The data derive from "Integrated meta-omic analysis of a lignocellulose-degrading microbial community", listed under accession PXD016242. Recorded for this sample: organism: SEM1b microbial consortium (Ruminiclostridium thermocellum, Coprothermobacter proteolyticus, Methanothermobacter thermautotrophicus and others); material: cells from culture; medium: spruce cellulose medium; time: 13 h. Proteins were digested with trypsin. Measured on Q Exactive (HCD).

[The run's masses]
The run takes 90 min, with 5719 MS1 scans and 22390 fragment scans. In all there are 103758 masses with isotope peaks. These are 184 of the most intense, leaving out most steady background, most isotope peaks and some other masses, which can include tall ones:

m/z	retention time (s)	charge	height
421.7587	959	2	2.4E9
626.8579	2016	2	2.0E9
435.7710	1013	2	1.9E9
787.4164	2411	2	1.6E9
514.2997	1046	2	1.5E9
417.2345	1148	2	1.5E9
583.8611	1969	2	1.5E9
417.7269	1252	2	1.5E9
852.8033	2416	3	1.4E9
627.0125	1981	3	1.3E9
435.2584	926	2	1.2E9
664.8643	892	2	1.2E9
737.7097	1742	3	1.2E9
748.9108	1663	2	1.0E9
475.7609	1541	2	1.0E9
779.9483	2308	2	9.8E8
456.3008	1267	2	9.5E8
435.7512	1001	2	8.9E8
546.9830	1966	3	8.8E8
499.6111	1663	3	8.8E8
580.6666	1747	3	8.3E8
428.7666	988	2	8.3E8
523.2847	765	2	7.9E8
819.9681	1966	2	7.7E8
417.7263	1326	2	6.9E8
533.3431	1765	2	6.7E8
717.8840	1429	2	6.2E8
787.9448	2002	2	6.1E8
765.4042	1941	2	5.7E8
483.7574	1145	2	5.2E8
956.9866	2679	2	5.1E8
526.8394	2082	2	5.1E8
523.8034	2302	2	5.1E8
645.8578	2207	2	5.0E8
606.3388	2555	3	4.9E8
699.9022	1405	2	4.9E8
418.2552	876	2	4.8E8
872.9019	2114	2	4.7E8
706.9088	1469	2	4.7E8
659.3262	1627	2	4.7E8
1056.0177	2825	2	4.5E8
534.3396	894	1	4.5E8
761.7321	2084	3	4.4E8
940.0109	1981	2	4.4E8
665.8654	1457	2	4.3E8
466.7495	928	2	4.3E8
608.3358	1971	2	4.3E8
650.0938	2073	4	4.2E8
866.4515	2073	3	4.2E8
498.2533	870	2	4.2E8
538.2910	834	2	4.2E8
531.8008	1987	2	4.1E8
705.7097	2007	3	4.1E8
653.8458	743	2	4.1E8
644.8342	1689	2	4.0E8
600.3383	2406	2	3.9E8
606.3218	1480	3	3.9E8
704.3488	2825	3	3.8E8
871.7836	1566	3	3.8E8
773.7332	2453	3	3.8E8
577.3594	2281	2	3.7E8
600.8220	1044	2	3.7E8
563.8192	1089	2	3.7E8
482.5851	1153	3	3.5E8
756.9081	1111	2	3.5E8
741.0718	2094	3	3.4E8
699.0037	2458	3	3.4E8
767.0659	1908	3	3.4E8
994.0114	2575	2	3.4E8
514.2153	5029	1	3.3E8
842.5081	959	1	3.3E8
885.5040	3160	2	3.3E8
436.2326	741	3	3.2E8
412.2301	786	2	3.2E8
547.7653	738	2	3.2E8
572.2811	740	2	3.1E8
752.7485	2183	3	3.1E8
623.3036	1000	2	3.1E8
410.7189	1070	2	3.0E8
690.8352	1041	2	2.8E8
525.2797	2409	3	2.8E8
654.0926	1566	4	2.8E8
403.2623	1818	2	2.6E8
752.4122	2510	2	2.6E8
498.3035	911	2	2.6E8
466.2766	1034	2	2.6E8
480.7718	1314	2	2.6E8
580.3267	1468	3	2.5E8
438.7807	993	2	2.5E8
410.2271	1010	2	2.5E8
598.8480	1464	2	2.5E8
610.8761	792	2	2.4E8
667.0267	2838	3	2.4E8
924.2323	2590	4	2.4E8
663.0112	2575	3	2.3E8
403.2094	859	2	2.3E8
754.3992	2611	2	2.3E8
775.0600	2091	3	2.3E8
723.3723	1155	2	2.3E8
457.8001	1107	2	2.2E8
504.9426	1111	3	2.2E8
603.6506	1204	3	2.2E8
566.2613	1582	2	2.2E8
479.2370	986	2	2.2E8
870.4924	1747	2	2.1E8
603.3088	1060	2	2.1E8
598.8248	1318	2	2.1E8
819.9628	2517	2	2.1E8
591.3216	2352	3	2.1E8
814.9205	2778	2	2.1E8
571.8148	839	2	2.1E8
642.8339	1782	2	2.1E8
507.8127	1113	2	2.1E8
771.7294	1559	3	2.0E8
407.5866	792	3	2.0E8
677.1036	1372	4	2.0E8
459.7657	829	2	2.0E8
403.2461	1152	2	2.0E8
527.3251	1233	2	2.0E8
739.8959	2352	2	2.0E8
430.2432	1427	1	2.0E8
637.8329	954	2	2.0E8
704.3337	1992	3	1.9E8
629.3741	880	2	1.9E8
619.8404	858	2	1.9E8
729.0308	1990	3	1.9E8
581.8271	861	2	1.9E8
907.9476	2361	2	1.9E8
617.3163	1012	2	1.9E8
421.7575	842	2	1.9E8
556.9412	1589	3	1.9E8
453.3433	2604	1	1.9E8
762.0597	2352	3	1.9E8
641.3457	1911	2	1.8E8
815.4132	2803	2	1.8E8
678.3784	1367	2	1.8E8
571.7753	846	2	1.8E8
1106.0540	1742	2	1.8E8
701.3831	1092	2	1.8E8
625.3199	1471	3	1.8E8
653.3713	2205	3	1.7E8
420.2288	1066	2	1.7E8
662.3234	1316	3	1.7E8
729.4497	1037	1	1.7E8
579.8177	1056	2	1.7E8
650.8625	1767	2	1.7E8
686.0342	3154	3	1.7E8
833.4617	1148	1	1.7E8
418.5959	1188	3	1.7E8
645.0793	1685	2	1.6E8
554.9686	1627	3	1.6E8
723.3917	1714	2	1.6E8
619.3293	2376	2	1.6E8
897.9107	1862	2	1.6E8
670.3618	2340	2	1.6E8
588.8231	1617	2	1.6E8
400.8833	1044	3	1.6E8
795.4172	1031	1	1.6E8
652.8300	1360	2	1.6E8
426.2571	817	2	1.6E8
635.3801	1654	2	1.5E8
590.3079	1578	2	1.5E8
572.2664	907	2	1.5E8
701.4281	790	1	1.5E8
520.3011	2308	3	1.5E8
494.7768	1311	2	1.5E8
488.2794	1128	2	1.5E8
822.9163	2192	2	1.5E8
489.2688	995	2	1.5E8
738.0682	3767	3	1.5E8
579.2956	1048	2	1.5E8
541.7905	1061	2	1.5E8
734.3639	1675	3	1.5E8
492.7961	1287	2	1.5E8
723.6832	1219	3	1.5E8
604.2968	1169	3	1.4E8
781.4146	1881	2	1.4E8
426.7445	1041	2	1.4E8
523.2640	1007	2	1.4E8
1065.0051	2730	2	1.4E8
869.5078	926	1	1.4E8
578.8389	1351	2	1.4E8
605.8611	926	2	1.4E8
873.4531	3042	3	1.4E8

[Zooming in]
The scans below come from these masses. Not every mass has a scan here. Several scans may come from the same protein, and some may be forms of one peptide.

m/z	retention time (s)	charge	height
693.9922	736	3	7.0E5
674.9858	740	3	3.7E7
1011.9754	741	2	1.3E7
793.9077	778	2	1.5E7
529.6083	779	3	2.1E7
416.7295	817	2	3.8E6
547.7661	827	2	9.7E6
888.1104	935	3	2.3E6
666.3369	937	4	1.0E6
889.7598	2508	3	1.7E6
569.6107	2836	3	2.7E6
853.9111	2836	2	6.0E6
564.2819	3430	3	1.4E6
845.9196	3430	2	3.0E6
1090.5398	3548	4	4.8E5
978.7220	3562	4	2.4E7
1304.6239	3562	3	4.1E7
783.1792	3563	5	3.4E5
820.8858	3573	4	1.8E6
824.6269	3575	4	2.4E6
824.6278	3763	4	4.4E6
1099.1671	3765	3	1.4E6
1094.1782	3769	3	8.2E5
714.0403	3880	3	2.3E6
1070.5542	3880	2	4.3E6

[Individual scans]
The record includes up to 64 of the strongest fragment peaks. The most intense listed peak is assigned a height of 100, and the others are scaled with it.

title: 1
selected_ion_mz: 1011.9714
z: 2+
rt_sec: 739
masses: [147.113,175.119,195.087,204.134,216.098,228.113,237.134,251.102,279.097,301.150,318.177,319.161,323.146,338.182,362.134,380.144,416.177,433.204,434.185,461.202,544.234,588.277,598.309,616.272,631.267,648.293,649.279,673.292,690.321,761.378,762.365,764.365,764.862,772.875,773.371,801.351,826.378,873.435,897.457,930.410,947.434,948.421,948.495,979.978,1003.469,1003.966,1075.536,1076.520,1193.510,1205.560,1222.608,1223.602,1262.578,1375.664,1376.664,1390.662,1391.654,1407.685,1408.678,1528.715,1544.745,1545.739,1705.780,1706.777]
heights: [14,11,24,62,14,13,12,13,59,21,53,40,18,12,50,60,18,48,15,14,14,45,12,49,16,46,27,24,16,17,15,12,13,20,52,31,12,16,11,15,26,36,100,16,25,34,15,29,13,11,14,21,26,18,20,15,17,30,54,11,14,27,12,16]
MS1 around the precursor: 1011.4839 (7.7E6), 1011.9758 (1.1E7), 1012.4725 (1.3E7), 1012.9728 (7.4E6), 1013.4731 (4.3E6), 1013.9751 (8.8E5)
Identified fragments:
ion	m/z
y1	147.113
y2	204.134
y3	318.177
y4	433.204
y6	648.293
y7	761.378
y9	947.434
y10	1075.536
y11	1222.608
y13	1407.685
y14	1544.745
y14²⁺	772.875
b2	279.097
b3	380.144
b5	616.272
b6	673.292
b7	801.351
b8	948.421
b9	1076.520
b11	1262.578
b12	1375.664
b15	1705.780
y3-NH3	301.150
y4-NH3	416.177
y5-NH3	544.234
y6-NH3	631.267
y13-NH3	1390.662
y14-NH3²⁺	764.365
b3-H2O	362.134
b4-H2O	461.202
b8-H2O	930.410
a2	251.102
a5	588.277
p-NH3²⁺	1003.469
int. HG	195.087
int. SQ	216.098
int. VH	237.134
int. HGQ	323.146
int. TVH	338.182
y14-NH3²⁺+i	764.862
p-NH3²⁺+i	1003.966
y11+i	1223.602
b12+i	1376.664
y13-NH3+i	1391.654
b15+i	1706.777
Peptide: YDTVHGQFKGEISQDNGK (strong, 90%)
Protein: Glyceraldehyde-3-phosphate dehydrogenase (Cthe_0137, A3DBP9, Acetivibrio thermocellus)

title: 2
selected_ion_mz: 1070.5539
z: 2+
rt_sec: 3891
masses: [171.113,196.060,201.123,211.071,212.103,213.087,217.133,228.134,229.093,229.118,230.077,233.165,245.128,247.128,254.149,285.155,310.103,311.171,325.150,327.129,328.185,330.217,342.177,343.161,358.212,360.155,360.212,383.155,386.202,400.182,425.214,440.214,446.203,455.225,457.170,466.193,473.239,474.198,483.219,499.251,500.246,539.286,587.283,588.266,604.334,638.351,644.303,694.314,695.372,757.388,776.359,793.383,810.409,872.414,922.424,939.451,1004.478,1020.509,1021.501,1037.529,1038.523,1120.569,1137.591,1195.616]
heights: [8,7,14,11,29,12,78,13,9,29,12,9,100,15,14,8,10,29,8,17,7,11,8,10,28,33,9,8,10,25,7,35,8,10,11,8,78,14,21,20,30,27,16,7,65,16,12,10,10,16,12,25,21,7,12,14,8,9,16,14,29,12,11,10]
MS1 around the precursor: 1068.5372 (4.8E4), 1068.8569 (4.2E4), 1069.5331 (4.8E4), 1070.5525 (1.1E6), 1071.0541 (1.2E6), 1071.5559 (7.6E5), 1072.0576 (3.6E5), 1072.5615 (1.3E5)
Identified fragments:
ion	m/z
y2	247.128
y3	360.212
y5	604.334
b4	386.202
b5	500.246
b8	810.409
b9	939.451
b10	1038.523
b11	1137.591
y2-H2O	229.118
b3-H2O	254.149
b5-NH3	483.219
b7-NH3	694.314
b8-NH3	793.383
b9-NH3	922.424
b10-H2O	1020.509
b10-NH3	1021.501
b11-NH3	1120.569
int. GIN	285.155
int. PNV	311.171
int. NVE-H2O	325.150
int. NDP	327.129
int. VEV	328.185
int. LNN	342.177
int. NVE	343.161
int. PFI	358.212
int. DPF	360.155
int. GIND	400.182
int. NPNV	425.214
int. PNVE	440.214
int. DPFI	473.239
int. NDPF	474.198
int. PNVEV	539.286
int. PNVEVV	638.351
Peptide: ASLNNPNVEVVGINDPFIDL (strong, 90%)
Protein: Glyceraldehyde-3-phosphate dehydrogenase (Cthe_0137, A3DBP9, Acetivibrio thermocellus)

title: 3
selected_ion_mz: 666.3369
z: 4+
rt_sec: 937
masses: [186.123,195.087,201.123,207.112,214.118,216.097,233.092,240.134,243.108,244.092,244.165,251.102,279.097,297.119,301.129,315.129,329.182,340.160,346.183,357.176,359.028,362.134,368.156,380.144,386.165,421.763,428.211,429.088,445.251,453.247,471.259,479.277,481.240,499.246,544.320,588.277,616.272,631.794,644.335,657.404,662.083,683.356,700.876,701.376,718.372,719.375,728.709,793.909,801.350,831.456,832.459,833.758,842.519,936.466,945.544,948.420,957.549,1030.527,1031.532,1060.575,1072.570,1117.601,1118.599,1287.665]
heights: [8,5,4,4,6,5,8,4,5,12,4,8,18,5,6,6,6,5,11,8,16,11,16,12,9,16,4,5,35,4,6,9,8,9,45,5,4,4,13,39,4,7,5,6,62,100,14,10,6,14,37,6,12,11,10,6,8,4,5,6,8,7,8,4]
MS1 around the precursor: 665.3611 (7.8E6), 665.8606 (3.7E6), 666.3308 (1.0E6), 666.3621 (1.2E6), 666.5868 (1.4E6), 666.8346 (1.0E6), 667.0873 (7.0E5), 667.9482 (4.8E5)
Against scan 1, this peptide measures about 639.39 Da heavier. Shared peaks include scan 1's b2, b3, b5, b7 and b8. Moved by the same mass: scan 1's y3 to 957.549 (y9 here), y6 to 1287.665 (y12 here).
Identified fragments:
ion	m/z
y3	346.183
y4	445.251
y5	544.320
y6	657.404
y8	842.519
y8²⁺	421.763
y9	957.549
y9²⁺	479.277
y10	1072.570
y12	1287.665
y12²⁺	644.335
y13²⁺	700.876
y15²⁺	793.909
y20³⁺	728.709
y23³⁺	833.758
b2	279.097
b3	380.144
b5	616.272
b7	801.350
b8	948.420
b11²⁺	631.794
b3-H2O	362.134
a2	251.102
a5	588.277
p-NH3⁴⁺	662.083
int. KG	186.123
int. HG	195.087
int. TV	201.123
int. VN	214.118
int. SQ	216.097
int. QD	244.092
int. ISQ	329.182
y13²⁺+i	701.376
Peptide: YDTVHGQFKGEISQDN(deam)GKLVVNGR (very strong, 99%)
Protein: Glyceraldehyde-3-phosphate dehydrogenase (Cthe_0137, A3DBP9, Acetivibrio thermocellus)

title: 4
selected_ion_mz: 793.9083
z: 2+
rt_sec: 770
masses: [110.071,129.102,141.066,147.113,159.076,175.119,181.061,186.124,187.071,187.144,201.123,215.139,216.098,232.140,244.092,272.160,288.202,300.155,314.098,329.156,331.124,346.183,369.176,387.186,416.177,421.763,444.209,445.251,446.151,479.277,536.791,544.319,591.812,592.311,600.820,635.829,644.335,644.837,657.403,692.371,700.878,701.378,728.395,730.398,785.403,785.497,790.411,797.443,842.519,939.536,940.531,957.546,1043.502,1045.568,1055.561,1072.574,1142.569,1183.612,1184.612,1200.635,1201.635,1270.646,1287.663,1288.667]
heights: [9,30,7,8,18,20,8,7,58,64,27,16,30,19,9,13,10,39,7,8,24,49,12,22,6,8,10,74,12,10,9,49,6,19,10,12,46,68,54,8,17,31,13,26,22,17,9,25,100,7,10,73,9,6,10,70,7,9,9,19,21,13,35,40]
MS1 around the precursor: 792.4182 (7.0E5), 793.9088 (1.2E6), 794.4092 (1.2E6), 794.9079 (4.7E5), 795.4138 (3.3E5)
Compared with scan 3, this peptide measures about 1075.52 Da lighter. Shared peaks include that scan's y8, y8²⁺, y9, y9²⁺, y10, y12, y12²⁺ and y13²⁺.
Identified fragments:
ion	m/z
y1	175.119
y2	232.140
y3	346.183
y4	445.251
y5	544.319
y6	657.403
y7	785.497
y8	842.519
y8²⁺	421.763
y9	957.546
y9²⁺	479.277
y10	1072.574
y10²⁺	536.791
y11	1200.635
y11²⁺	600.820
y12	1287.663
y12²⁺	644.335
y13²⁺	700.878
b2	187.071
b3	300.155
b4	387.186
b10	1043.502
b11	1142.569
y3-NH3	329.156
y11-NH3	1183.612
y11-H2O²⁺	591.812
y11-NH3²⁺	592.311
y12-NH3	1270.646
y12-NH3²⁺	635.829
y13-NH3²⁺	692.371
b4-H2O	369.176
a2	159.076
a3	272.160
p-NH3²⁺	785.403
int. GK	186.124
int. IS	201.123
int. SQ	216.098
int. QD	244.092
int. SQD	331.124
int. DN(deam)GK	416.177
int. ISQD	444.209
int. SQDN(deam)	446.151
y12²⁺+i	644.837
y11-NH3+i	1184.612
y11+i	1201.635
y12+i	1288.667
Peptide: GEISQDN(deam)GKLVVNGR (very strong, 99%)
Protein: Glyceraldehyde-3-phosphate dehydrogenase (Cthe_0137, A3DBP9, Acetivibrio thermocellus)

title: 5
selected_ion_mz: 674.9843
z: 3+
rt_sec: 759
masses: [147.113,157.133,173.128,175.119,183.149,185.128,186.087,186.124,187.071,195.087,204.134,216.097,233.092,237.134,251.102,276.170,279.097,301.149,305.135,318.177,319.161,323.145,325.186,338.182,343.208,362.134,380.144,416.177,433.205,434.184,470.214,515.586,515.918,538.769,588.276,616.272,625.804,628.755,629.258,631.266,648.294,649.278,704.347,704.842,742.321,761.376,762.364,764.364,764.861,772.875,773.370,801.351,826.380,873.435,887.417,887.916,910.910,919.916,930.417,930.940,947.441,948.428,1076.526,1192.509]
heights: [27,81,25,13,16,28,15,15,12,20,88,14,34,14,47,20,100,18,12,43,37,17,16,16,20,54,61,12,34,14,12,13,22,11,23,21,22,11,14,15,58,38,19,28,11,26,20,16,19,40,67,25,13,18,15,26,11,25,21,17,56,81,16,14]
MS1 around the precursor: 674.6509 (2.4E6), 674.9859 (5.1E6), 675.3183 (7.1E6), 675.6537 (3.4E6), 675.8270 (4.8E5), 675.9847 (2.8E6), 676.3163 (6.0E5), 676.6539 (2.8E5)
Same neutral mass as scan 1, at another charge and at about the same time. Shared peaks include that scan's y1, y2, y3, y4, y6, y7, y9 and y14²⁺.
Identified fragments:
ion	m/z
y1	147.113
y2	204.134
y3	318.177
y4	433.205
y6	648.294
y7	761.376
y9	947.441
y13²⁺	704.347
y14²⁺	772.875
b2	279.097
b3	380.144
b5	616.272
b7	801.351
b8	948.428
y2-H2O	186.124
y3-NH3	301.149
y4-NH3	416.177
y6-NH3	631.266
y14-NH3²⁺	764.364
b3-H2O	362.134
b8-H2O	930.417
a2	251.102
a5	588.276
int. GQ	186.087
int. GE	187.071
int. HG	195.087
int. SQ	216.097
int. VH	237.134
int. FK	276.170
int. HGQ	323.145
int. TVH	338.182
int. HGQF	470.214
y13²⁺+i	704.842
y14-NH3²⁺+i	764.861
y14²⁺+i	773.370
Peptide: YDTVHGQFKGEISQDNGK (strong, 90%)
Protein: Glyceraldehyde-3-phosphate dehydrogenase (Cthe_0137, A3DBP9, Acetivibrio thermocellus)

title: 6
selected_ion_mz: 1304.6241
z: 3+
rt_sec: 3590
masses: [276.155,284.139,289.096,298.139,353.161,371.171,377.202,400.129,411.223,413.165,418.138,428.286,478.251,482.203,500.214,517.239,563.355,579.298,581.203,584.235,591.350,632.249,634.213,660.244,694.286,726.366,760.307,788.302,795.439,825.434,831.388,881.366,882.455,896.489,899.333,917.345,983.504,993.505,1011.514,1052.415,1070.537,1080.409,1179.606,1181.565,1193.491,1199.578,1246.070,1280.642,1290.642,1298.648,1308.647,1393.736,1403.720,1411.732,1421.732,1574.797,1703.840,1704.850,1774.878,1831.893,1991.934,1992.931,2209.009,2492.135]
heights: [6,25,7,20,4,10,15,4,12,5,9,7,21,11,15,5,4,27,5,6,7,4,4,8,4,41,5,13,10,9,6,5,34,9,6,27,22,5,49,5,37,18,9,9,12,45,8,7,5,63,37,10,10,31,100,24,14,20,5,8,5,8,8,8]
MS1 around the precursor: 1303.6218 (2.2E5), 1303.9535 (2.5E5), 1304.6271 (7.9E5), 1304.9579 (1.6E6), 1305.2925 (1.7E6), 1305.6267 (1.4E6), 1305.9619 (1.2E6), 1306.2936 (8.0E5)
Identified fragments:
ion	m/z
y2	276.155
y3	377.202
y4	478.251
y5	579.298
y6	726.366
y7	825.434
y8	882.455
y9	983.504
y10	1070.537
y11	1199.578
y12	1298.648
y13	1411.732
y14	1574.797
y15	1703.840
y16	1774.878
y17	1831.893
y18	1991.934
y22²⁺	1246.070
b4	428.286
b5	591.350
b7	795.439
b8	896.489
b9	1011.514
b11	1179.606
b12	1308.647
b13	1421.732
b15	1704.850
b20	2209.009
y11-H2O	1181.565
y12-H2O	1280.642
b9-H2O	993.505
b12-H2O	1290.642
b13-H2O	1403.720
a5	563.355
a13	1393.736
int. PW	284.139
int. C(cam)GA	289.096
int. PAE	298.139
int. PWS-H2O	353.161
int. PWS	371.171
int. PAEI	411.223
int. DPAE	413.165
int. EC(cam)GA	418.138
int. PWSE	500.214
int. PWSEC(cam)	660.244
y18+i	1992.931
Peptide: KISVYGFTDPAEIPWSEC(cam)GAEYIVESTGVFTTTEK (very strong, 99%)
Protein: Glyceraldehyde-3-phosphate dehydrogenase (Cthe_0137, A3DBP9, Acetivibrio thermocellus)

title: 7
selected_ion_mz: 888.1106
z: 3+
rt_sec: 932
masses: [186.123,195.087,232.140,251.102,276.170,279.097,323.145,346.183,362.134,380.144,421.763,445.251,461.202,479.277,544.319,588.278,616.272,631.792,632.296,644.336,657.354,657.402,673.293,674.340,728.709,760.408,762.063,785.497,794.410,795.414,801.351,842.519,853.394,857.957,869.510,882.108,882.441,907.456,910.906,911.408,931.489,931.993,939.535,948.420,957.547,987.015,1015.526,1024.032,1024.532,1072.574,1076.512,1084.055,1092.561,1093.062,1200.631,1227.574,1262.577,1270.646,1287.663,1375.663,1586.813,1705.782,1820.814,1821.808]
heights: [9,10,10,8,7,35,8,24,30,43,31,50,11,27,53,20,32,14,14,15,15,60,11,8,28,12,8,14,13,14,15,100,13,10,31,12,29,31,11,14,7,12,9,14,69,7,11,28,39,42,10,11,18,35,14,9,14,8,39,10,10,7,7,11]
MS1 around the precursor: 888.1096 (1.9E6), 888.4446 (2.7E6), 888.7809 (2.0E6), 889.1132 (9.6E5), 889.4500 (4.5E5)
The same neutral mass as scan 3, in a different charge state and at about the same time. The peaks in common include that scan's y6, y8, y8²⁺, y9, y9²⁺, y10, y12 and y12²⁺.
Identified fragments:
ion	m/z
y2	232.140
y3	346.183
y4	445.251
y5	544.319
y6	657.402
y7	785.497
y8	842.519
y8²⁺	421.763
y9	957.547
y9²⁺	479.277
y10	1072.574
y11	1200.631
y12	1287.663
y12²⁺	644.336
y15	1586.813
y16²⁺	857.957
y17²⁺	931.489
y19²⁺	1024.032
y20²⁺	1092.561
y22³⁺	795.414
b2	279.097
b3	380.144
b5	616.272
b6	673.293
b7	801.351
b8	948.420
b9	1076.512
b11	1262.577
b11²⁺	631.792
b12	1375.663
b15	1705.782
b15²⁺	853.394
b16	1820.814
b16²⁺	910.906
y12-NH3	1270.646
y18-NH3²⁺	987.015
y19-NH3²⁺	1015.526
y20-NH3²⁺	1084.055
b3-H2O	362.134
b4-H2O	461.202
a2	251.102
a5	588.278
p-H2O³⁺	882.108
p-NH3³⁺	882.441
int. KG	186.123
int. HG	195.087
int. FK	276.170
int. HGQ	323.145
b11²⁺+i	632.296
b16²⁺+i	911.408
y17²⁺+i	931.993
y19²⁺+i	1024.532
y20²⁺+i	1093.062
b16+i	1821.808
Peptide: YDTVHGQFKGEISQDN(deam)GKLVVNGR (very strong, 99%)
Protein: Glyceraldehyde-3-phosphate dehydrogenase (Cthe_0137, A3DBP9, Acetivibrio thermocellus)

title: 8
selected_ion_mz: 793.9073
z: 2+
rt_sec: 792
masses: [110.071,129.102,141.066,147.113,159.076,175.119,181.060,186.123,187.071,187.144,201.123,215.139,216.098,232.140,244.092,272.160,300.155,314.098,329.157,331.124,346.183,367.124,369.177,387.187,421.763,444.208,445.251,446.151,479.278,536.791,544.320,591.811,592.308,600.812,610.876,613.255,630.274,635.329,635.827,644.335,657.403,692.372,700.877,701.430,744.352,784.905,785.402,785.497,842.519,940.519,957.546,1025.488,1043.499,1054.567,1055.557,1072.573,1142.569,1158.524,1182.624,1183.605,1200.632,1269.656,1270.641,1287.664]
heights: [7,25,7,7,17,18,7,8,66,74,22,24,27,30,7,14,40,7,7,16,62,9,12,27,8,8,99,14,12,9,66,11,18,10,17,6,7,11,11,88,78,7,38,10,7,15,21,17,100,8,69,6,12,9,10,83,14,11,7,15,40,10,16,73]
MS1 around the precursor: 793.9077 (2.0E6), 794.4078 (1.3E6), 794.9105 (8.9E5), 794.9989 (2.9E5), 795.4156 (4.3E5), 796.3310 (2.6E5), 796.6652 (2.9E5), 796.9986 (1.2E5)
Same precursor as scan 4 and at about the same time. The peaks in common include that scan's y9, y9²⁺, y10, y10²⁺, y11, y12, y12²⁺ and y13²⁺.
Identified fragments:
ion	m/z
y1	175.119
y2	232.140
y3	346.183
y4	445.251
y5	544.320
y6	657.403
y7	785.497
y8	842.519
y8²⁺	421.763
y9	957.546
y9²⁺	479.278
y10	1072.573
y10²⁺	536.791
y11	1200.632
y12	1287.664
y12²⁺	644.335
y13²⁺	700.877
b2	187.071
b3	300.155
b4	387.187
b6	630.274
b10	1043.499
b11	1142.569
y3-NH3	329.157
y9-NH3	940.519
y10-H2O	1054.567
y11-H2O	1182.624
y11-NH3	1183.605
y11-H2O²⁺	591.811
y11-NH3²⁺	592.308
y12-H2O	1269.656
y12-NH3	1270.641
y12-H2O²⁺	635.329
y12-NH3²⁺	635.827
b4-H2O	369.177
b10-H2O	1025.488
a2	159.076
a3	272.160
p-H2O²⁺	784.905
p-NH3²⁺	785.402
int. GK	186.123
int. IS	201.123
int. SQ	216.098
int. QD	244.092
int. SQD	331.124
int. ISQD	444.208
int. SQDN(deam)	446.151
Peptide: GEISQDN(deam)GKLVVNGR (very strong, 99%)
Protein: Glyceraldehyde-3-phosphate dehydrogenase (Cthe_0137, A3DBP9, Acetivibrio thermocellus)

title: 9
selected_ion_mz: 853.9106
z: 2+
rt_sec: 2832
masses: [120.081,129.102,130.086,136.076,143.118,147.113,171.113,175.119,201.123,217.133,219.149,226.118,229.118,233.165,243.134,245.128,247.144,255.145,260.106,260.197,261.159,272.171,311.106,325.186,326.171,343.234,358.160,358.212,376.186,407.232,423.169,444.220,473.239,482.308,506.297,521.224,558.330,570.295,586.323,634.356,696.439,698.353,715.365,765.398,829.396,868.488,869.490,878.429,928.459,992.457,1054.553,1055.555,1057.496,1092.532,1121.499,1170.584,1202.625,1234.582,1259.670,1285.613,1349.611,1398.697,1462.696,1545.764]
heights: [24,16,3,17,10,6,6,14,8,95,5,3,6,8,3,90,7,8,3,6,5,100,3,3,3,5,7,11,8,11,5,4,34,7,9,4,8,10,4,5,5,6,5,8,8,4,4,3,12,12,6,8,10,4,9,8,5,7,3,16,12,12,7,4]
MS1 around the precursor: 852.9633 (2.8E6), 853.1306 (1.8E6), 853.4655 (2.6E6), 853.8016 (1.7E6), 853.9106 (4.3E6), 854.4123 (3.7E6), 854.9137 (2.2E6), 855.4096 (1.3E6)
Identified fragments:
ion	m/z
y1	147.113
y2	260.197
y3	407.232
y4	570.295
y5	698.353
y6	829.396
y7	992.457
y8	1121.499
y9	1234.582
y10	1349.611
y11	1462.696
b2	245.128
b3	358.212
b4	473.239
b5	586.323
b6	715.365
b7	878.429
y1-H2O	129.102
y1-NH3	130.086
y3-CH4SO	343.234
y4-CH4SO	506.297
y5-CH4SO	634.356
y6-CH4SO	765.398
y7-CH4SO	928.459
y8-CH4SO	1057.496
y9-CH4SO	1170.584
y10-CH4SO	1285.613
y11-CH4SO	1398.697
y12-CH4SO	1545.764
a2	217.133
a5	558.330
int. ID-CO	201.123
int. ID	229.118
int. FI-CO	233.165
int. LE	243.134
int. MQ	260.106
int. FI	261.159
int. YM(ox)	311.106
int. DLE	358.160
int. FID	376.186
int. YMQ	423.169
int. DLEY	521.224
imm F	120.081
imm Y	136.076
Peptide: PFIDLEYMQYM(ox)LK (very strong, 99%)
Protein: Glyceraldehyde-3-phosphate dehydrogenase (Cthe_0137, A3DBP9, Acetivibrio thermocellus)

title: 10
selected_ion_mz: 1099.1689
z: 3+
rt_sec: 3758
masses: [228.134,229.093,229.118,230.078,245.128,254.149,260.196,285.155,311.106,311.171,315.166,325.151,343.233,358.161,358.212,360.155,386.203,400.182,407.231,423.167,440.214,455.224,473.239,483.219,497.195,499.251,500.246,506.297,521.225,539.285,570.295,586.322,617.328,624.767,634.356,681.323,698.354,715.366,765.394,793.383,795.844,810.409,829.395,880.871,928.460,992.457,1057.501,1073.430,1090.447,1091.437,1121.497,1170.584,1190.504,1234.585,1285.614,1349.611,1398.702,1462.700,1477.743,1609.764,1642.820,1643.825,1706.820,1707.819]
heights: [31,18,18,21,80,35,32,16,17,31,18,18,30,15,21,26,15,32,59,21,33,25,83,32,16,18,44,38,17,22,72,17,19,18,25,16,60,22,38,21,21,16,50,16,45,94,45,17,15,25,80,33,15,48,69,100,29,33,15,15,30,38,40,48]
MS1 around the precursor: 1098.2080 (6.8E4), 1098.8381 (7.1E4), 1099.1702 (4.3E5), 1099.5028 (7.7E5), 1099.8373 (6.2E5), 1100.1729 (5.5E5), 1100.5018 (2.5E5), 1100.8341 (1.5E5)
Against scan 9, the neutral mass is about 1588.68 Da heavier. Recurring here: that scan's y4, y5, y6, y7, y8, y9, y10 and y11.
Identified fragments:
ion	m/z
y2	260.196
y3	407.231
y4	570.295
y5	698.354
y6	829.395
y7	992.457
y8	1121.497
y9	1234.585
y10	1349.611
y11	1462.700
y12	1609.764
y13	1706.820
b4	386.203
b5	500.246
b8	810.409
b10	1091.437
b11	1190.504
y3-CH4SO	343.233
y4-CH4SO	506.297
y5-CH4SO	634.356
y5-NH3	681.323
y6-CH4SO	765.394
y7-CH4SO	928.460
y8-CH4SO	1057.501
y9-CH4SO	1170.584
y10-CH4SO	1285.614
y11-CH4SO	1398.702
y13-CH4SO	1642.820
b3-H2O	254.149
b5-NH3	483.219
b8-NH3	793.383
b10-H2O	1073.430
int. LN	228.134
int. NN	229.093
int. ID	229.118
int. ND	230.078
int. PF	245.128
int. GIN	285.155
int. YM(ox)	311.106
int. PNV	311.171
int. SLN	315.166
int. DLE	358.161
int. PFI	358.212
int. DPF	360.155
int. GIND	400.182
int. YMQ	423.167
int. INDP	440.214
int. DPFI	473.239
int. DLEY	521.225
int. PFIDL	586.322
int. PFIDLE	715.366
y13-CH4SO+i	1643.825
y13+i	1707.819
Peptide: ASLNNPNVEVVGINDPFIDLEYMQYM(ox)LK with an iron(III) ion in place of three protons (+52.911 Da); the site is not settled (strong, 90%)
Protein: Glyceraldehyde-3-phosphate dehydrogenase (Cthe_0137, A3DBP9, Acetivibrio thermocellus)

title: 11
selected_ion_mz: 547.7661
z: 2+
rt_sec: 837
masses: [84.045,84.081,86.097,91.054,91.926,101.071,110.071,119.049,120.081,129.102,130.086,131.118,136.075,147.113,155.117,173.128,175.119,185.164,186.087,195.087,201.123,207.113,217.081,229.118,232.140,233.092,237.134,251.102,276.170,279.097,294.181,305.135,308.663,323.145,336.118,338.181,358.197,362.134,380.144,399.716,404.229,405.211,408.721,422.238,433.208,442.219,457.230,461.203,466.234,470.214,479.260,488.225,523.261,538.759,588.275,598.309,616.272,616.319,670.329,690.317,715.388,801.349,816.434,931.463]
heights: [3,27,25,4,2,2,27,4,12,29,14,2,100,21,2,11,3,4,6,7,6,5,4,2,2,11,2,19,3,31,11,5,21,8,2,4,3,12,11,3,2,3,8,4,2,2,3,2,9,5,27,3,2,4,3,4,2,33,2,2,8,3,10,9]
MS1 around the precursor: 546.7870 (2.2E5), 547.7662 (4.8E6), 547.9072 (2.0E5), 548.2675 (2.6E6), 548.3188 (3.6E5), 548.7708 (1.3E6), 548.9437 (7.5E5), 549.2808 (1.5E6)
Compared with scan 1, the neutral mass is about 928.41 Da lighter. The peaks in common include that scan's b2, b3, b5, b7 and y1. Moved by the same mass, divided by the ion's charge: scan 1's y14²⁺ to 308.663 (y5²⁺ here).
Identified fragments:
ion	m/z
y1	147.113
y2	294.181
y3	422.238
y4	479.260
y5	616.319
y5²⁺	308.663
y6	715.388
y6²⁺	358.197
y7	816.434
y7²⁺	408.721
y8	931.463
y8²⁺	466.234
b2	279.097
b3	380.144
b5	616.272
b7	801.349
y1-H2O	129.102
y1-NH3	130.086
y2-H2O	276.170
y3-H2O	404.229
y3-NH3	405.211
y7-H2O²⁺	399.716
y8-H2O²⁺	457.230
b3-H2O	362.134
b4-H2O	461.203
a2	251.102
a5	588.275
p-H2O²⁺	538.759
int. TV-CO	173.128
int. GQ	186.087
int. HG	195.087
int. TV	201.123
int. DT	217.081
int. VH	237.134
int. HGQ	323.145
int. TVH	338.181
int. HGQF	470.214
imm Q-NH3	84.045
imm K-NH3	84.081
imm Q	101.071
imm H	110.071
imm F	120.081
imm Y	136.075
Peptide: YDTVHGQFK (very strong, 99%)
Protein: Glyceraldehyde-3-phosphate dehydrogenase (Cthe_0137, A3DBP9, Acetivibrio thermocellus)

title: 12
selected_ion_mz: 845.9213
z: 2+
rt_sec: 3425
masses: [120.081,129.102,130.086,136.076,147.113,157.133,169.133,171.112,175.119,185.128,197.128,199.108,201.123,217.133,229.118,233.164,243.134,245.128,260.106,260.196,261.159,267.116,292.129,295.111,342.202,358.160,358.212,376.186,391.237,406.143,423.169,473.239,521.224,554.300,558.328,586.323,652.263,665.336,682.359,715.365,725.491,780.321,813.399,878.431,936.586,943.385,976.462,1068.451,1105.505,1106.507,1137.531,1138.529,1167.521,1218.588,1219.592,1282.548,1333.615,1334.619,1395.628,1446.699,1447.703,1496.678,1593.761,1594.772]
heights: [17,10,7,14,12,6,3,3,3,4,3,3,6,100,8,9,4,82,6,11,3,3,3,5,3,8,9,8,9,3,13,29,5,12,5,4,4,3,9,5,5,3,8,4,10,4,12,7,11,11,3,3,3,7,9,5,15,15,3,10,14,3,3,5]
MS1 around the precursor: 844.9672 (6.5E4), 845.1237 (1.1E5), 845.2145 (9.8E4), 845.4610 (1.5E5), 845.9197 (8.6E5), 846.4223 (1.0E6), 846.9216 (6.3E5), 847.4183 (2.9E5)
Relative to scan 9, this peptide measures about 15.98 Da lighter. The peaks in common include scan 9's b2, b3, b4, b5, b6, b7, y1 and y2. Shifted by that mass: scan 9's y5 to 682.359, y6 to 813.399, y7 to 976.462, y8 to 1105.505, y9 to 1218.588.
Identified fragments:
ion	m/z
y1	147.113
y2	260.196
y3	391.237
y4	554.300
y5	682.359
y6	813.399
y7	976.462
y8	1105.505
y9	1218.588
y10	1333.615
y11	1446.699
y12	1593.761
b2	245.128
b3	358.212
b4	473.239
b5	586.323
b6	715.365
b7	878.431
b9	1137.531
y1-H2O	129.102
y1-NH3	130.086
y5-NH3	665.336
a2	217.133
a5	558.328
int. ID-CO	201.123
int. ID	229.118
int. FI-CO	233.164
int. LE	243.134
int. MQ	260.106
int. FI	261.159
int. YM-CO	267.116
int. QY	292.129
int. YM	295.111
int. IDL	342.202
int. DLE	358.160
int. FID	376.186
int. YMQ	423.169
int. DLEY	521.224
imm F	120.081
imm Y	136.076
y8+i	1106.507
b9+i	1138.529
y9+i	1219.592
y10+i	1334.619
y11+i	1447.703
y12+i	1594.772
Peptide: PFIDLEYMQYMLK (strong, 90%)
Protein: Glyceraldehyde-3-phosphate dehydrogenase (Cthe_0137, A3DBP9, Acetivibrio thermocellus)

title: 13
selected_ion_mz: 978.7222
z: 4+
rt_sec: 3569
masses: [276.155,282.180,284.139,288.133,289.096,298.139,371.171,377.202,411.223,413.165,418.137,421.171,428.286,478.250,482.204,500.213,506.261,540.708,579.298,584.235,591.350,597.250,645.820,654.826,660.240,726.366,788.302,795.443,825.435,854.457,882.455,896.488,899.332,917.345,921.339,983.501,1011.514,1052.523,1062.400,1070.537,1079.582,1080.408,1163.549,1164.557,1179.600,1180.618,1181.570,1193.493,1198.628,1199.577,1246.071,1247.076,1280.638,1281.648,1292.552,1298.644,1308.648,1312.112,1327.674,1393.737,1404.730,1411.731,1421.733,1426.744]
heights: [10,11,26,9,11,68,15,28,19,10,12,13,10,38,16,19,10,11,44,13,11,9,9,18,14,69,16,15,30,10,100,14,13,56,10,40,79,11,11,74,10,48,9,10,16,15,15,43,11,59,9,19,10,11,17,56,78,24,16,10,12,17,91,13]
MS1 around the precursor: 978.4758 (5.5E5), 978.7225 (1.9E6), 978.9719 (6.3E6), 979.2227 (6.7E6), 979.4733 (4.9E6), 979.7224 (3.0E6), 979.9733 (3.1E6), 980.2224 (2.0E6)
Same neutral mass as scan 6, at another charge and at about the same time. Shared peaks include that scan's y7, y8, y9, y10, y11, y12, y13 and y22²⁺.
Identified fragments:
ion	m/z
y2	276.155
y3	377.202
y4	478.250
y5	579.298
y6	726.366
y7	825.435
y8	882.455
y9	983.501
y10	1070.537
y11	1199.577
y12	1298.644
y13	1411.731
y22²⁺	1246.071
b4	428.286
b5	591.350
b7	795.443
b8	896.488
b9	1011.514
b9²⁺	506.261
b11	1179.600
b12	1308.648
b12²⁺	654.826
b13	1421.733
y10-H2O	1052.523
y11-H2O	1181.570
y12-H2O	1280.638
b12-H2O²⁺	645.820
a13	1393.737
int. PW	284.139
int. C(cam)GA	289.096
int. PAE	298.139
int. PWS	371.171
int. PAEI	411.223
int. DPAE	413.165
int. EC(cam)GA	418.137
int. GFTD	421.171
int. PWSE	500.213
int. PWSEC(cam)	660.240
y12-H2O+i	1281.648
Peptide: KISVYGFTDPAEIPWSEC(cam)GAEYIVESTGVFTTTEK (very strong, 99%)
Protein: Glyceraldehyde-3-phosphate dehydrogenase (Cthe_0137, A3DBP9, Acetivibrio thermocellus)

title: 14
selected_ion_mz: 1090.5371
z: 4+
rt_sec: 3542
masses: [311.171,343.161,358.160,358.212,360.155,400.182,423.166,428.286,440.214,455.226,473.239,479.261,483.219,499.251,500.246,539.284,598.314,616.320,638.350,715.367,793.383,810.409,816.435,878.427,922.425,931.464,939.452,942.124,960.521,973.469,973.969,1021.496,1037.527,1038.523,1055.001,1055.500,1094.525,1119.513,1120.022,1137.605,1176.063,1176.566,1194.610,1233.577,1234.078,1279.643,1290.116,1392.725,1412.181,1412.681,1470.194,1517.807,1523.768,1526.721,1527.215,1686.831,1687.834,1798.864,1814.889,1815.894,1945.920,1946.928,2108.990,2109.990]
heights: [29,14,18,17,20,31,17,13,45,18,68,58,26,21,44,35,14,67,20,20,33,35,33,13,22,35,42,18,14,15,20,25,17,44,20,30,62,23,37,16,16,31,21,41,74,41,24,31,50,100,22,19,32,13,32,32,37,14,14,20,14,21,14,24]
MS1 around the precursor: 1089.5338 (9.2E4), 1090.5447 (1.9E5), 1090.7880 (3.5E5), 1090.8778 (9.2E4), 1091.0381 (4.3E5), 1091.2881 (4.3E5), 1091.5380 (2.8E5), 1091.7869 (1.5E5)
Relative to scan 2, this peptide measures about 2219.03 Da heavier. The peaks in common include scan 2's b5, b8, b9 and b10.
Identified fragments:
ion	m/z
y4	479.261
y5	616.320
y7	816.435
y8	931.464
y9	1094.525
y10	1279.643
y11	1392.725
y12	1523.768
y13	1686.831
y14	1814.889
y15	1945.920
y15²⁺	973.469
y16	2108.990
y16²⁺	1055.001
y17²⁺	1119.513
y18²⁺	1176.063
y19²⁺	1233.577
y20²⁺	1290.116
y22²⁺	1412.181
y24²⁺	1526.721
b5	500.246
b8	810.409
b9	939.452
b10	1038.523
b12	1194.610
y30-H2O²⁺	1815.894
b5-NH3	483.219
b8-NH3	793.383
b9-NH3	922.425
b10-NH3	1021.496
int. PNV	311.171
int. NVE	343.161
int. DLE	358.160
int. PFI	358.212
int. DPF	360.155
int. GIND	400.182
int. YMQ	423.166
int. PNVE	440.214
int. DPFI	473.239
int. PNVEV	539.284
int. PNVEVV	638.350
int. PFIDLE	715.367
y15²⁺+i	973.969
y16²⁺+i	1055.500
y17²⁺+i	1120.022
y18²⁺+i	1176.566
y19²⁺+i	1234.078
y22²⁺+i	1412.681
y24²⁺+i	1527.215
y13+i	1687.834
y15+i	1946.928
y16+i	2109.990
Peptide: ASLNNPNVEVVGINDPFIDLEYMQYMLK(cam)YDTVHGQFK (strong, 90%)
Protein: Glyceraldehyde-3-phosphate dehydrogenase (Cthe_0137, A3DBP9, Acetivibrio thermocellus)

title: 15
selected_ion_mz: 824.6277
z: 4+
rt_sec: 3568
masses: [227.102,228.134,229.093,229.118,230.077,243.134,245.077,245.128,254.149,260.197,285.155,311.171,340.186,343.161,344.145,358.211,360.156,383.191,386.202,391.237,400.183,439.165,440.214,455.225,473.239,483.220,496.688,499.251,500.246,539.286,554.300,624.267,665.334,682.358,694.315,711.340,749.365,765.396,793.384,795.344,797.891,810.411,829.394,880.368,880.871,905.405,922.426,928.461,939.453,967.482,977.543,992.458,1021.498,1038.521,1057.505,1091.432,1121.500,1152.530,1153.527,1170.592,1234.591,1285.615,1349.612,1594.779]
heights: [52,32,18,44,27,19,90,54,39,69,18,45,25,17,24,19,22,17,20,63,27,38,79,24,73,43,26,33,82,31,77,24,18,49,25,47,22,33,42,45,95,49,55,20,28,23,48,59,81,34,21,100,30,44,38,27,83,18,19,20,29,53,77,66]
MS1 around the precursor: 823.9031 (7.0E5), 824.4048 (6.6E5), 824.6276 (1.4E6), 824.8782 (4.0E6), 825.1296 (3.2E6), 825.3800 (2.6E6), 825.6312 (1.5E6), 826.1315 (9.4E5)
Identified fragments: none made
Peptide: no peptide assigned

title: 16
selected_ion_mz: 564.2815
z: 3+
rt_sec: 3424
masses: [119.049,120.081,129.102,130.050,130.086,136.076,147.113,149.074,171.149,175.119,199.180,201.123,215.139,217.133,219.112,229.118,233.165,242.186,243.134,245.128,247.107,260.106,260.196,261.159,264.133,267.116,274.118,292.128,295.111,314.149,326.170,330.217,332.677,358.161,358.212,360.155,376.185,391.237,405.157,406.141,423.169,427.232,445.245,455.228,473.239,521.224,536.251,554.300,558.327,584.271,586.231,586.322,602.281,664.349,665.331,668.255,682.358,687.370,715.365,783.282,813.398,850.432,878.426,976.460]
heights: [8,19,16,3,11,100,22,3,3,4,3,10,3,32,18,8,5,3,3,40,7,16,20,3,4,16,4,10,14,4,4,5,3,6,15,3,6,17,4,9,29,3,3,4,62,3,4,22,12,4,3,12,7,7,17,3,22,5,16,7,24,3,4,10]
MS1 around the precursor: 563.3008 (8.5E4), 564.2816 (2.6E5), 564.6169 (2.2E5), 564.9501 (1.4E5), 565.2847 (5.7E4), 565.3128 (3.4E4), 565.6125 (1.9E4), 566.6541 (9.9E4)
Same neutral mass as scan 12, at another charge and at about the same time. Recurring here: that scan's b7, y1, y2, y3, y4, y5, y6 and y7.
Identified fragments:
ion	m/z
y1	147.113
y2	260.196
y3	391.237
y4	554.300
y5	682.358
y6	813.398
y7	976.460
b2	245.128
b3	358.212
b4	473.239
b5	586.322
b6	715.365
b7	878.426
y1-H2O	129.102
y1-NH3	130.086
y2-H2O	242.186
y5-NH3	665.331
b4-H2O	455.228
a2	217.133
a3	330.217
a4	445.245
a5	558.327
a6	687.370
a7	850.432
int. ID-CO	201.123
int. LE-CO	215.139
int. ID	229.118
int. FI-CO	233.165
int. LE	243.134
int. MQ	260.106
int. FI	261.159
int. QY-CO	264.133
int. YM-CO	267.116
int. QY	292.128
int. YM	295.111
int. DLE	358.161
int. FID	376.185
int. YMQ	423.169
int. DLEY	521.224
int. QYML	536.251
int. YMQY	586.231
imm F	120.081
imm Y	136.076
Peptide: PFIDLEYMQYMLK (very strong, 99%)
Protein: Glyceraldehyde-3-phosphate dehydrogenase (Cthe_0137, A3DBP9, Acetivibrio thermocellus)

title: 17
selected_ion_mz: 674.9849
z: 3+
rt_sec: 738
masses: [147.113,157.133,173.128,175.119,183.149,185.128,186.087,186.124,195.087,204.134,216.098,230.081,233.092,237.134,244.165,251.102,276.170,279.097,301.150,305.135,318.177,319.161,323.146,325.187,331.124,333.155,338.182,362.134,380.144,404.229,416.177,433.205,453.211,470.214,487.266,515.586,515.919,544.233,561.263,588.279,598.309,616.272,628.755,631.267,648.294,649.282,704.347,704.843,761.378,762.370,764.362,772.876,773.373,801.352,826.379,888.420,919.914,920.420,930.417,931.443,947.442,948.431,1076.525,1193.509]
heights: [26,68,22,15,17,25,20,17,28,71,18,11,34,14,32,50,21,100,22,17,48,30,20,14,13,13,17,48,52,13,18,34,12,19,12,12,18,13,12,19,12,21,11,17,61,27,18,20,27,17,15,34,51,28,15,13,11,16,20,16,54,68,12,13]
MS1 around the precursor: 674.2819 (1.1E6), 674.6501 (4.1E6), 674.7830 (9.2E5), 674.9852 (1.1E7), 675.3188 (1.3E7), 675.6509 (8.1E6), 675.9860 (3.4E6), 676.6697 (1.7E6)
The same precursor as scan 5 and at about the same time. The peaks in common include scan 5's y2, y3, y4, y6, y7, y9, y13²⁺ and y14²⁺.
Identified fragments:
ion	m/z
y1	147.113
y2	204.134
y3	318.177
y4	433.205
y5	561.263
y6	648.294
y7	761.378
y9	947.442
y13²⁺	704.347
y14²⁺	772.876
b2	279.097
b3	380.144
b5	616.272
b7	801.352
b9	1076.525
y2-H2O	186.124
y3-NH3	301.150
y4-NH3	416.177
y5-NH3	544.233
y6-NH3	631.267
y14-NH3²⁺	764.362
b3-H2O	362.134
b8-H2O	930.417
a2	251.102
a5	588.279
int. GQ	186.087
int. HG	195.087
int. SQ	216.098
int. VH	237.134
int. FK	276.170
int. HGQ	323.146
int. SQD	331.124
int. GQF	333.155
int. TVH	338.182
int. QFK	404.229
int. DTVH	453.211
int. HGQF	470.214
y13²⁺+i	704.843
y14²⁺+i	773.373
Peptide: YDTVHGQFKGEISQDNGK (strong, 90%)
Protein: Glyceraldehyde-3-phosphate dehydrogenase (Cthe_0137, A3DBP9, Acetivibrio thermocellus)

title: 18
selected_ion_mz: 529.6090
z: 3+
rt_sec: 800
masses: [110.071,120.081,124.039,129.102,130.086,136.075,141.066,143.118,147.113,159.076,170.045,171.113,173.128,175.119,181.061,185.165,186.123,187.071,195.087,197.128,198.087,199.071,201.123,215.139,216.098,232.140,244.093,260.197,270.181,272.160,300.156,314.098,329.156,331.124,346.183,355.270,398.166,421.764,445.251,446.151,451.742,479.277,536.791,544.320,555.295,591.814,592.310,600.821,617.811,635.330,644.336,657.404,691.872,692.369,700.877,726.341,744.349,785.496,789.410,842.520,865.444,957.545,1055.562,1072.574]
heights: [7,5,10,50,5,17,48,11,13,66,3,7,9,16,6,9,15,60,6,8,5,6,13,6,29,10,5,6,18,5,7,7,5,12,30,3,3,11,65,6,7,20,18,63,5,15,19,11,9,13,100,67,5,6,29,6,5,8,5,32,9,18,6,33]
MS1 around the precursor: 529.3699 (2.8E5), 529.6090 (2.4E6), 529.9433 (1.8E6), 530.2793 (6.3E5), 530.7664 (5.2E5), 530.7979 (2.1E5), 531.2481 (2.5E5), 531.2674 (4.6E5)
The same neutral mass as scan 4, in a different charge state and at about the same time. Recurring here: scan 4's y8²⁺, y9, y9²⁺, y10, y10²⁺, y11²⁺, y12²⁺ and y13²⁺.
Identified fragments:
ion	m/z
y1	175.119
y2	232.140
y3	346.183
y4	445.251
y5	544.320
y6	657.404
y7	785.496
y8	842.520
y8²⁺	421.764
y9	957.545
y9²⁺	479.277
y10	1072.574
y10²⁺	536.791
y11²⁺	600.821
y12²⁺	644.336
y13²⁺	700.877
b2	187.071
b3	300.156
y3-NH3	329.156
y11-H2O²⁺	591.814
y11-NH3²⁺	592.310
y12-H2O²⁺	635.330
y13-H2O²⁺	691.872
y13-NH3²⁺	692.369
a2	159.076
a3	272.160
int. IS-CO	173.128
int. GK	186.123
int. SQ-H2O	198.087
int. IS	201.123
int. SQ	216.098
int. QD	244.093
int. SQD	331.124
int. SQDN(deam)	446.151
Peptide: GEISQDN(deam)GKLVVNGR (very strong, 99%)
Protein: Glyceraldehyde-3-phosphate dehydrogenase (Cthe_0137, A3DBP9, Acetivibrio thermocellus)

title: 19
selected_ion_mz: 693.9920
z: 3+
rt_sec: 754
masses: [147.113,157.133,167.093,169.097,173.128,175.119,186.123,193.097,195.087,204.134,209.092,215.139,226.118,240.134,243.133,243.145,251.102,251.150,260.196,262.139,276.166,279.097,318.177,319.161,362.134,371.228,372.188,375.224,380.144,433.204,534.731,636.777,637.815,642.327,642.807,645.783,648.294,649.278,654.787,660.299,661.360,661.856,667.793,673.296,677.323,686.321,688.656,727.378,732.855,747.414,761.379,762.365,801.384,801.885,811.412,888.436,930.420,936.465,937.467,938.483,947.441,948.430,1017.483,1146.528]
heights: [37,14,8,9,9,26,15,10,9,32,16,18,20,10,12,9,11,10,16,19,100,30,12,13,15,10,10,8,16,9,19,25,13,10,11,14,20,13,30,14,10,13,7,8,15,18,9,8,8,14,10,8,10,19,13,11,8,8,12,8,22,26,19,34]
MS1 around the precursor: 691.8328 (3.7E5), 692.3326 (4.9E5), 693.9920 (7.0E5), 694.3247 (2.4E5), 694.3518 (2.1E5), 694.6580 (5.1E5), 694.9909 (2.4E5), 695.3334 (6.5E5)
Relative to scan 17, this peptide measures about 57.02 Da heavier. Shared peaks include that scan's b3, y1, y2, y3, y4, y6, y7 and y9. Moved by the same mass, divided by the ion's charge: that scan's b5 to 673.296 (b6 here), y13²⁺ to 732.855, y14²⁺ to 801.384.
Identified fragments:
ion	m/z
y1	147.113
y2	204.134
y3	318.177
y4	433.204
y6	648.294
y7	761.379
y9	947.441
y13²⁺	732.855
y14²⁺	801.384
b2	279.097
b3	380.144
b6	673.296
b8	948.430
b11²⁺	660.299
y2-H2O	186.123
y7-H2O²⁺	372.188
b3-H2O	362.134
b8-H2O	930.420
a2	251.102
Peptide: YDTVHGQFK(cam)GEISQDNGK (moderate, 70%); or something else (very weak, 30%)
Protein: Glyceraldehyde-3-phosphate dehydrogenase (Cthe_0137, A3DBP9, Acetivibrio thermocellus), if the peptide is right

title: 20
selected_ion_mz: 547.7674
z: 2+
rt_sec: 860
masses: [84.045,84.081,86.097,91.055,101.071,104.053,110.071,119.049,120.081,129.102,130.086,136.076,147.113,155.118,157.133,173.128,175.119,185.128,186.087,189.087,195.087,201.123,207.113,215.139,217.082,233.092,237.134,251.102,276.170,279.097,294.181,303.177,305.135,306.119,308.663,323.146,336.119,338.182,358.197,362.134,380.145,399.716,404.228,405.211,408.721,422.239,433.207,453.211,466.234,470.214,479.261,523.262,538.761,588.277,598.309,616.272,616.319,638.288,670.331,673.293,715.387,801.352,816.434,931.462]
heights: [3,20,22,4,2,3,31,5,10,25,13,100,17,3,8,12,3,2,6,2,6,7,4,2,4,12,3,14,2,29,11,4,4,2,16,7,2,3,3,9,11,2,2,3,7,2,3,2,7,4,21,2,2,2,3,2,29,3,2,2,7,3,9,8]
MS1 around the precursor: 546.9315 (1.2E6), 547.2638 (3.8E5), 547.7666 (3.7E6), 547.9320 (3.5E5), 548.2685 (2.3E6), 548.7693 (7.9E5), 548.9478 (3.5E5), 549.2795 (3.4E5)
The same precursor as scan 11 and at about the same time. The peaks in common include scan 11's y5, y5²⁺, y6, y6²⁺, y7, y7²⁺, y8 and y8²⁺.
Identified fragments:
ion	m/z
y1	147.113
y2	294.181
y3	422.239
y4	479.261
y5	616.319
y5²⁺	308.663
y6	715.387
y6²⁺	358.197
y7	816.434
y7²⁺	408.721
y8	931.462
y8²⁺	466.234
b2	279.097
b3	380.145
b5	616.272
b6	673.293
b7	801.352
y1-H2O	129.102
y1-NH3	130.086
y2-H2O	276.170
y3-H2O	404.228
y3-NH3	405.211
y7-H2O²⁺	399.716
b3-H2O	362.134
a2	251.102
a5	588.277
p-H2O²⁺	538.761
int. TV-CO	173.128
int. GQ	186.087
int. DT-CO	189.087
int. HG	195.087
int. TV	201.123
int. DT	217.082
int. VH	237.134
int. HGQ	323.146
int. TVH	338.182
int. DTVH	453.211
int. HGQF	470.214
imm Q-NH3	84.045
imm K-NH3	84.081
imm Q	101.071
imm H	110.071
imm F	120.081
imm Y	136.076
Peptide: YDTVHGQFK (very strong, 99%)
Protein: Glyceraldehyde-3-phosphate dehydrogenase (Cthe_0137, A3DBP9, Acetivibrio thermocellus)

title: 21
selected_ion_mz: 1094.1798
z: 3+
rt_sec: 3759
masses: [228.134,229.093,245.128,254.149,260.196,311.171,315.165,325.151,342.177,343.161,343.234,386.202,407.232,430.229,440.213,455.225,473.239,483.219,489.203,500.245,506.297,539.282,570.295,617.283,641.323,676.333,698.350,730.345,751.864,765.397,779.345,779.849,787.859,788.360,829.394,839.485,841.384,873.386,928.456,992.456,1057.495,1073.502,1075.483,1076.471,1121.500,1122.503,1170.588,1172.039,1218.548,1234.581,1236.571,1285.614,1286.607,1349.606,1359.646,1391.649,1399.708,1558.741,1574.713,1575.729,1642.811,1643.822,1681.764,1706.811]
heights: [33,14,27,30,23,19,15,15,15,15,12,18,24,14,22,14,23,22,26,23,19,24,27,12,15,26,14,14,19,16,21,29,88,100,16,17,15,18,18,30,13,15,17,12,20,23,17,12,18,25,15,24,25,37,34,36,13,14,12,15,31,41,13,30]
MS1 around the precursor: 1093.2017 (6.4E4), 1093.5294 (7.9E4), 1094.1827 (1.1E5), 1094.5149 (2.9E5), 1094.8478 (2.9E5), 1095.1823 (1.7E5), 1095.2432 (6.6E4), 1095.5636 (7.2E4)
Against scan 10, the neutral mass is about 14.97 Da lighter. Shared peaks include that scan's y4, y5, y6, y7, y8, y9, y10 and y13. Moved by the same mass: scan 10's b10 to 1076.471.
Identified fragments:
ion	m/z
y2	260.196
y3	407.232
y4	570.295
y5	698.350
y6	829.394
y7	992.456
y8	1121.500
y9	1234.581
y10	1349.606
y13	1706.811
b4	386.202
b5	500.245
b10	1076.471
b15	1574.713
y3-CH4SO	343.234
y4-CH4SO	506.297
y6-CH4SO	765.397
y7-CH4SO	928.456
y8-CH4SO	1057.495
y9-CH4SO	1170.588
y10-CH4SO	1285.614
y13-CH4SO	1642.811
b3-H2O	254.149
b5-NH3	483.219
int. PNV	311.171
int. SLN	315.165
int. LNN	342.177
int. IND	343.161
int. INDP	440.213
int. DPFI	473.239
y8+i	1122.503
y10-CH4SO+i	1286.607
b15+i	1575.729
y13-CH4SO+i	1643.822
Peptide: ASLNNPNVEVVGINDPFIDLEYMQYM(ox)LK plus a calcium ion in place of two protons (+37.947 Da), site not determined (strong, 90%)
Protein: Glyceraldehyde-3-phosphate dehydrogenase (Cthe_0137, A3DBP9, Acetivibrio thermocellus)

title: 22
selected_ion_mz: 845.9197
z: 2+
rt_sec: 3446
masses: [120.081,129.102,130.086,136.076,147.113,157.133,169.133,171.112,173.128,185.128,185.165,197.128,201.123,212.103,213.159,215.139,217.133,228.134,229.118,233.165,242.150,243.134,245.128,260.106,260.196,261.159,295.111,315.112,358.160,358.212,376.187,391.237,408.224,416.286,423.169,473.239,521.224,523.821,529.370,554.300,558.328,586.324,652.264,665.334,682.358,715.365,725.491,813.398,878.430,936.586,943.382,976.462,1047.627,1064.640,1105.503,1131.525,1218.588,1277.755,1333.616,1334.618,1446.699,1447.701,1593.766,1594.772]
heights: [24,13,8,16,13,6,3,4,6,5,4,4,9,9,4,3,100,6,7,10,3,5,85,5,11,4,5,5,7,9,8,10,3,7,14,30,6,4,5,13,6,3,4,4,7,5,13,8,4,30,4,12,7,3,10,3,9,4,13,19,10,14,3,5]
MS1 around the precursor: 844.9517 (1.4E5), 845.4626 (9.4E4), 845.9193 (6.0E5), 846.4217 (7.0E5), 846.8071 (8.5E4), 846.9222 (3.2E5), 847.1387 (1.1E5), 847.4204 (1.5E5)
The same neutral mass as scan 16, at another charge and at about the same time. The peaks in common include that scan's b7, y1, y2, y3, y4, y5, y6 and y7.
Identified fragments:
ion	m/z
y1	147.113
y2	260.196
y3	391.237
y4	554.300
y5	682.358
y6	813.398
y7	976.462
y8	1105.503
y9	1218.588
y10	1333.616
y11	1446.699
y12	1593.766
b2	245.128
b3	358.212
b4	473.239
b5	586.324
b6	715.365
b7	878.430
y1-H2O	129.102
y1-NH3	130.086
y5-NH3	665.334
a2	217.133
a5	558.328
int. ID-CO	201.123
int. LE-CO	215.139
int. ID	229.118
int. FI-CO	233.165
int. LE	243.134
int. MQ	260.106
int. FI	261.159
int. YM	295.111
int. DLE	358.160
int. FID	376.187
int. YMQ	423.169
int. DLEY	521.224
imm F	120.081
imm Y	136.076
y10+i	1334.618
y11+i	1447.701
y12+i	1594.772
Peptide: PFIDLEYMQYMLK (very strong, 99%)
Protein: Glyceraldehyde-3-phosphate dehydrogenase (Cthe_0137, A3DBP9, Acetivibrio thermocellus)

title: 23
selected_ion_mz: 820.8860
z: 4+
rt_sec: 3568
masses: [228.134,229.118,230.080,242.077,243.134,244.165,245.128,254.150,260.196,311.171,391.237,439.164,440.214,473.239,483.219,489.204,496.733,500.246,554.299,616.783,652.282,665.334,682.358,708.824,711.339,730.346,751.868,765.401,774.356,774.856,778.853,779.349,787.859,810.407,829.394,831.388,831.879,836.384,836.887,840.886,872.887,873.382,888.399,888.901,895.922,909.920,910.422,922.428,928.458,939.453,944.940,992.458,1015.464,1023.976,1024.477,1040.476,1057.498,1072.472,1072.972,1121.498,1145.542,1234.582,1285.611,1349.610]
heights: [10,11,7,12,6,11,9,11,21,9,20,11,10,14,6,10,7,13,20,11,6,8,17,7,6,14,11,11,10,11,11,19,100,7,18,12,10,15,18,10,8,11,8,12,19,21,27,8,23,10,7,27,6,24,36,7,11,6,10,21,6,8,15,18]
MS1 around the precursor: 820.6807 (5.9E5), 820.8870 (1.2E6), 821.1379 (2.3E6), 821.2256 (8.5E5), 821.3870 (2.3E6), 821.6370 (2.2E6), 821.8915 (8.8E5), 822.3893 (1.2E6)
Identified fragments: none made
Peptide: unassigned

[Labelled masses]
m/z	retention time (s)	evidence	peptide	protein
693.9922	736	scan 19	YDTVHGQFK(cam)GEISQDNGK (uncertain)	Glyceraldehyde-3-phosphate dehydrogenase (A3DBP9), if the peptide is right
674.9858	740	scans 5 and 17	YDTVHGQFKGEISQDNGK	Glyceraldehyde-3-phosphate dehydrogenase (A3DBP9)
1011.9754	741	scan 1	YDTVHGQFKGEISQDNGK	Glyceraldehyde-3-phosphate dehydrogenase (A3DBP9)
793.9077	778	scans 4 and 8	GEISQDN(deam)GKLVVNGR	Glyceraldehyde-3-phosphate dehydrogenase (A3DBP9)
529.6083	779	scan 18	GEISQDN(deam)GKLVVNGR	Glyceraldehyde-3-phosphate dehydrogenase (A3DBP9)
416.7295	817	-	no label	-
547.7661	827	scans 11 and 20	YDTVHGQFK	Glyceraldehyde-3-phosphate dehydrogenase (A3DBP9)
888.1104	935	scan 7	YDTVHGQFKGEISQDN(deam)GKLVVNGR	Glyceraldehyde-3-phosphate dehydrogenase (A3DBP9)
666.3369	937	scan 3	YDTVHGQFKGEISQDN(deam)GKLVVNGR	Glyceraldehyde-3-phosphate dehydrogenase (A3DBP9)
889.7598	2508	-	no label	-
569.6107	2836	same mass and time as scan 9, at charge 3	PFIDLEYMQYM(ox)LK	Glyceraldehyde-3-phosphate dehydrogenase (A3DBP9)
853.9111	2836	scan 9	PFIDLEYMQYM(ox)LK	Glyceraldehyde-3-phosphate dehydrogenase (A3DBP9)
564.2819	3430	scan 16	PFIDLEYMQYMLK	Glyceraldehyde-3-phosphate dehydrogenase (A3DBP9)
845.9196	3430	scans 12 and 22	PFIDLEYMQYMLK	Glyceraldehyde-3-phosphate dehydrogenase (A3DBP9)
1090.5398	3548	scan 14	ASLNNPNVEVVGINDPFIDLEYMQYMLK(cam)YDTVHGQFK	Glyceraldehyde-3-phosphate dehydrogenase (A3DBP9)
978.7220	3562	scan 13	KISVYGFTDPAEIPWSEC(cam)GAEYIVESTGVFTTTEK	Glyceraldehyde-3-phosphate dehydrogenase (A3DBP9)
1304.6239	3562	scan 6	KISVYGFTDPAEIPWSEC(cam)GAEYIVESTGVFTTTEK	Glyceraldehyde-3-phosphate dehydrogenase (A3DBP9)
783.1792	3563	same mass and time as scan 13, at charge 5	KISVYGFTDPAEIPWSEC(cam)GAEYIVESTGVFTTTEK	Glyceraldehyde-3-phosphate dehydrogenase (A3DBP9)
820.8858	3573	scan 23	no label	-
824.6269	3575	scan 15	no label	-
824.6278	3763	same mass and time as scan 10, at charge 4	ASLNNPNVEVVGINDPFIDLEYMQYM(ox)LK with an iron(III) ion in place of three protons (+52.911 Da) (unlocalised)	Glyceraldehyde-3-phosphate dehydrogenase (A3DBP9)
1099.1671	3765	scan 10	ASLNNPNVEVVGINDPFIDLEYMQYM(ox)LK with an iron(III) ion in place of three protons (+52.911 Da); the site is not settled	Glyceraldehyde-3-phosphate dehydrogenase (A3DBP9)
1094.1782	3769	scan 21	ASLNNPNVEVVGINDPFIDLEYMQYM(ox)LK and a calcium ion in place of two protons (+37.947 Da), position not fixed by the fragments	Glyceraldehyde-3-phosphate dehydrogenase (A3DBP9)
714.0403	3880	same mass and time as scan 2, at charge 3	ASLNNPNVEVVGINDPFIDL	Glyceraldehyde-3-phosphate dehydrogenase (A3DBP9)
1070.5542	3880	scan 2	ASLNNPNVEVVGINDPFIDL	Glyceraldehyde-3-phosphate dehydrogenase (A3DBP9)

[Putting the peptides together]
- Scans 1, 2, 3, 4, 5, 6, 7, 8, 9, 10, 11, 12, 13, 14, 16, 17, 18, 20, 21 and 22: 9 peptides of Glyceraldehyde-3-phosphate dehydrogenase (Cthe_0137, A3DBP9, Acetivibrio thermocellus). These scans cover residues 20-106 of its 336 residues. Scan 19 may belong here too.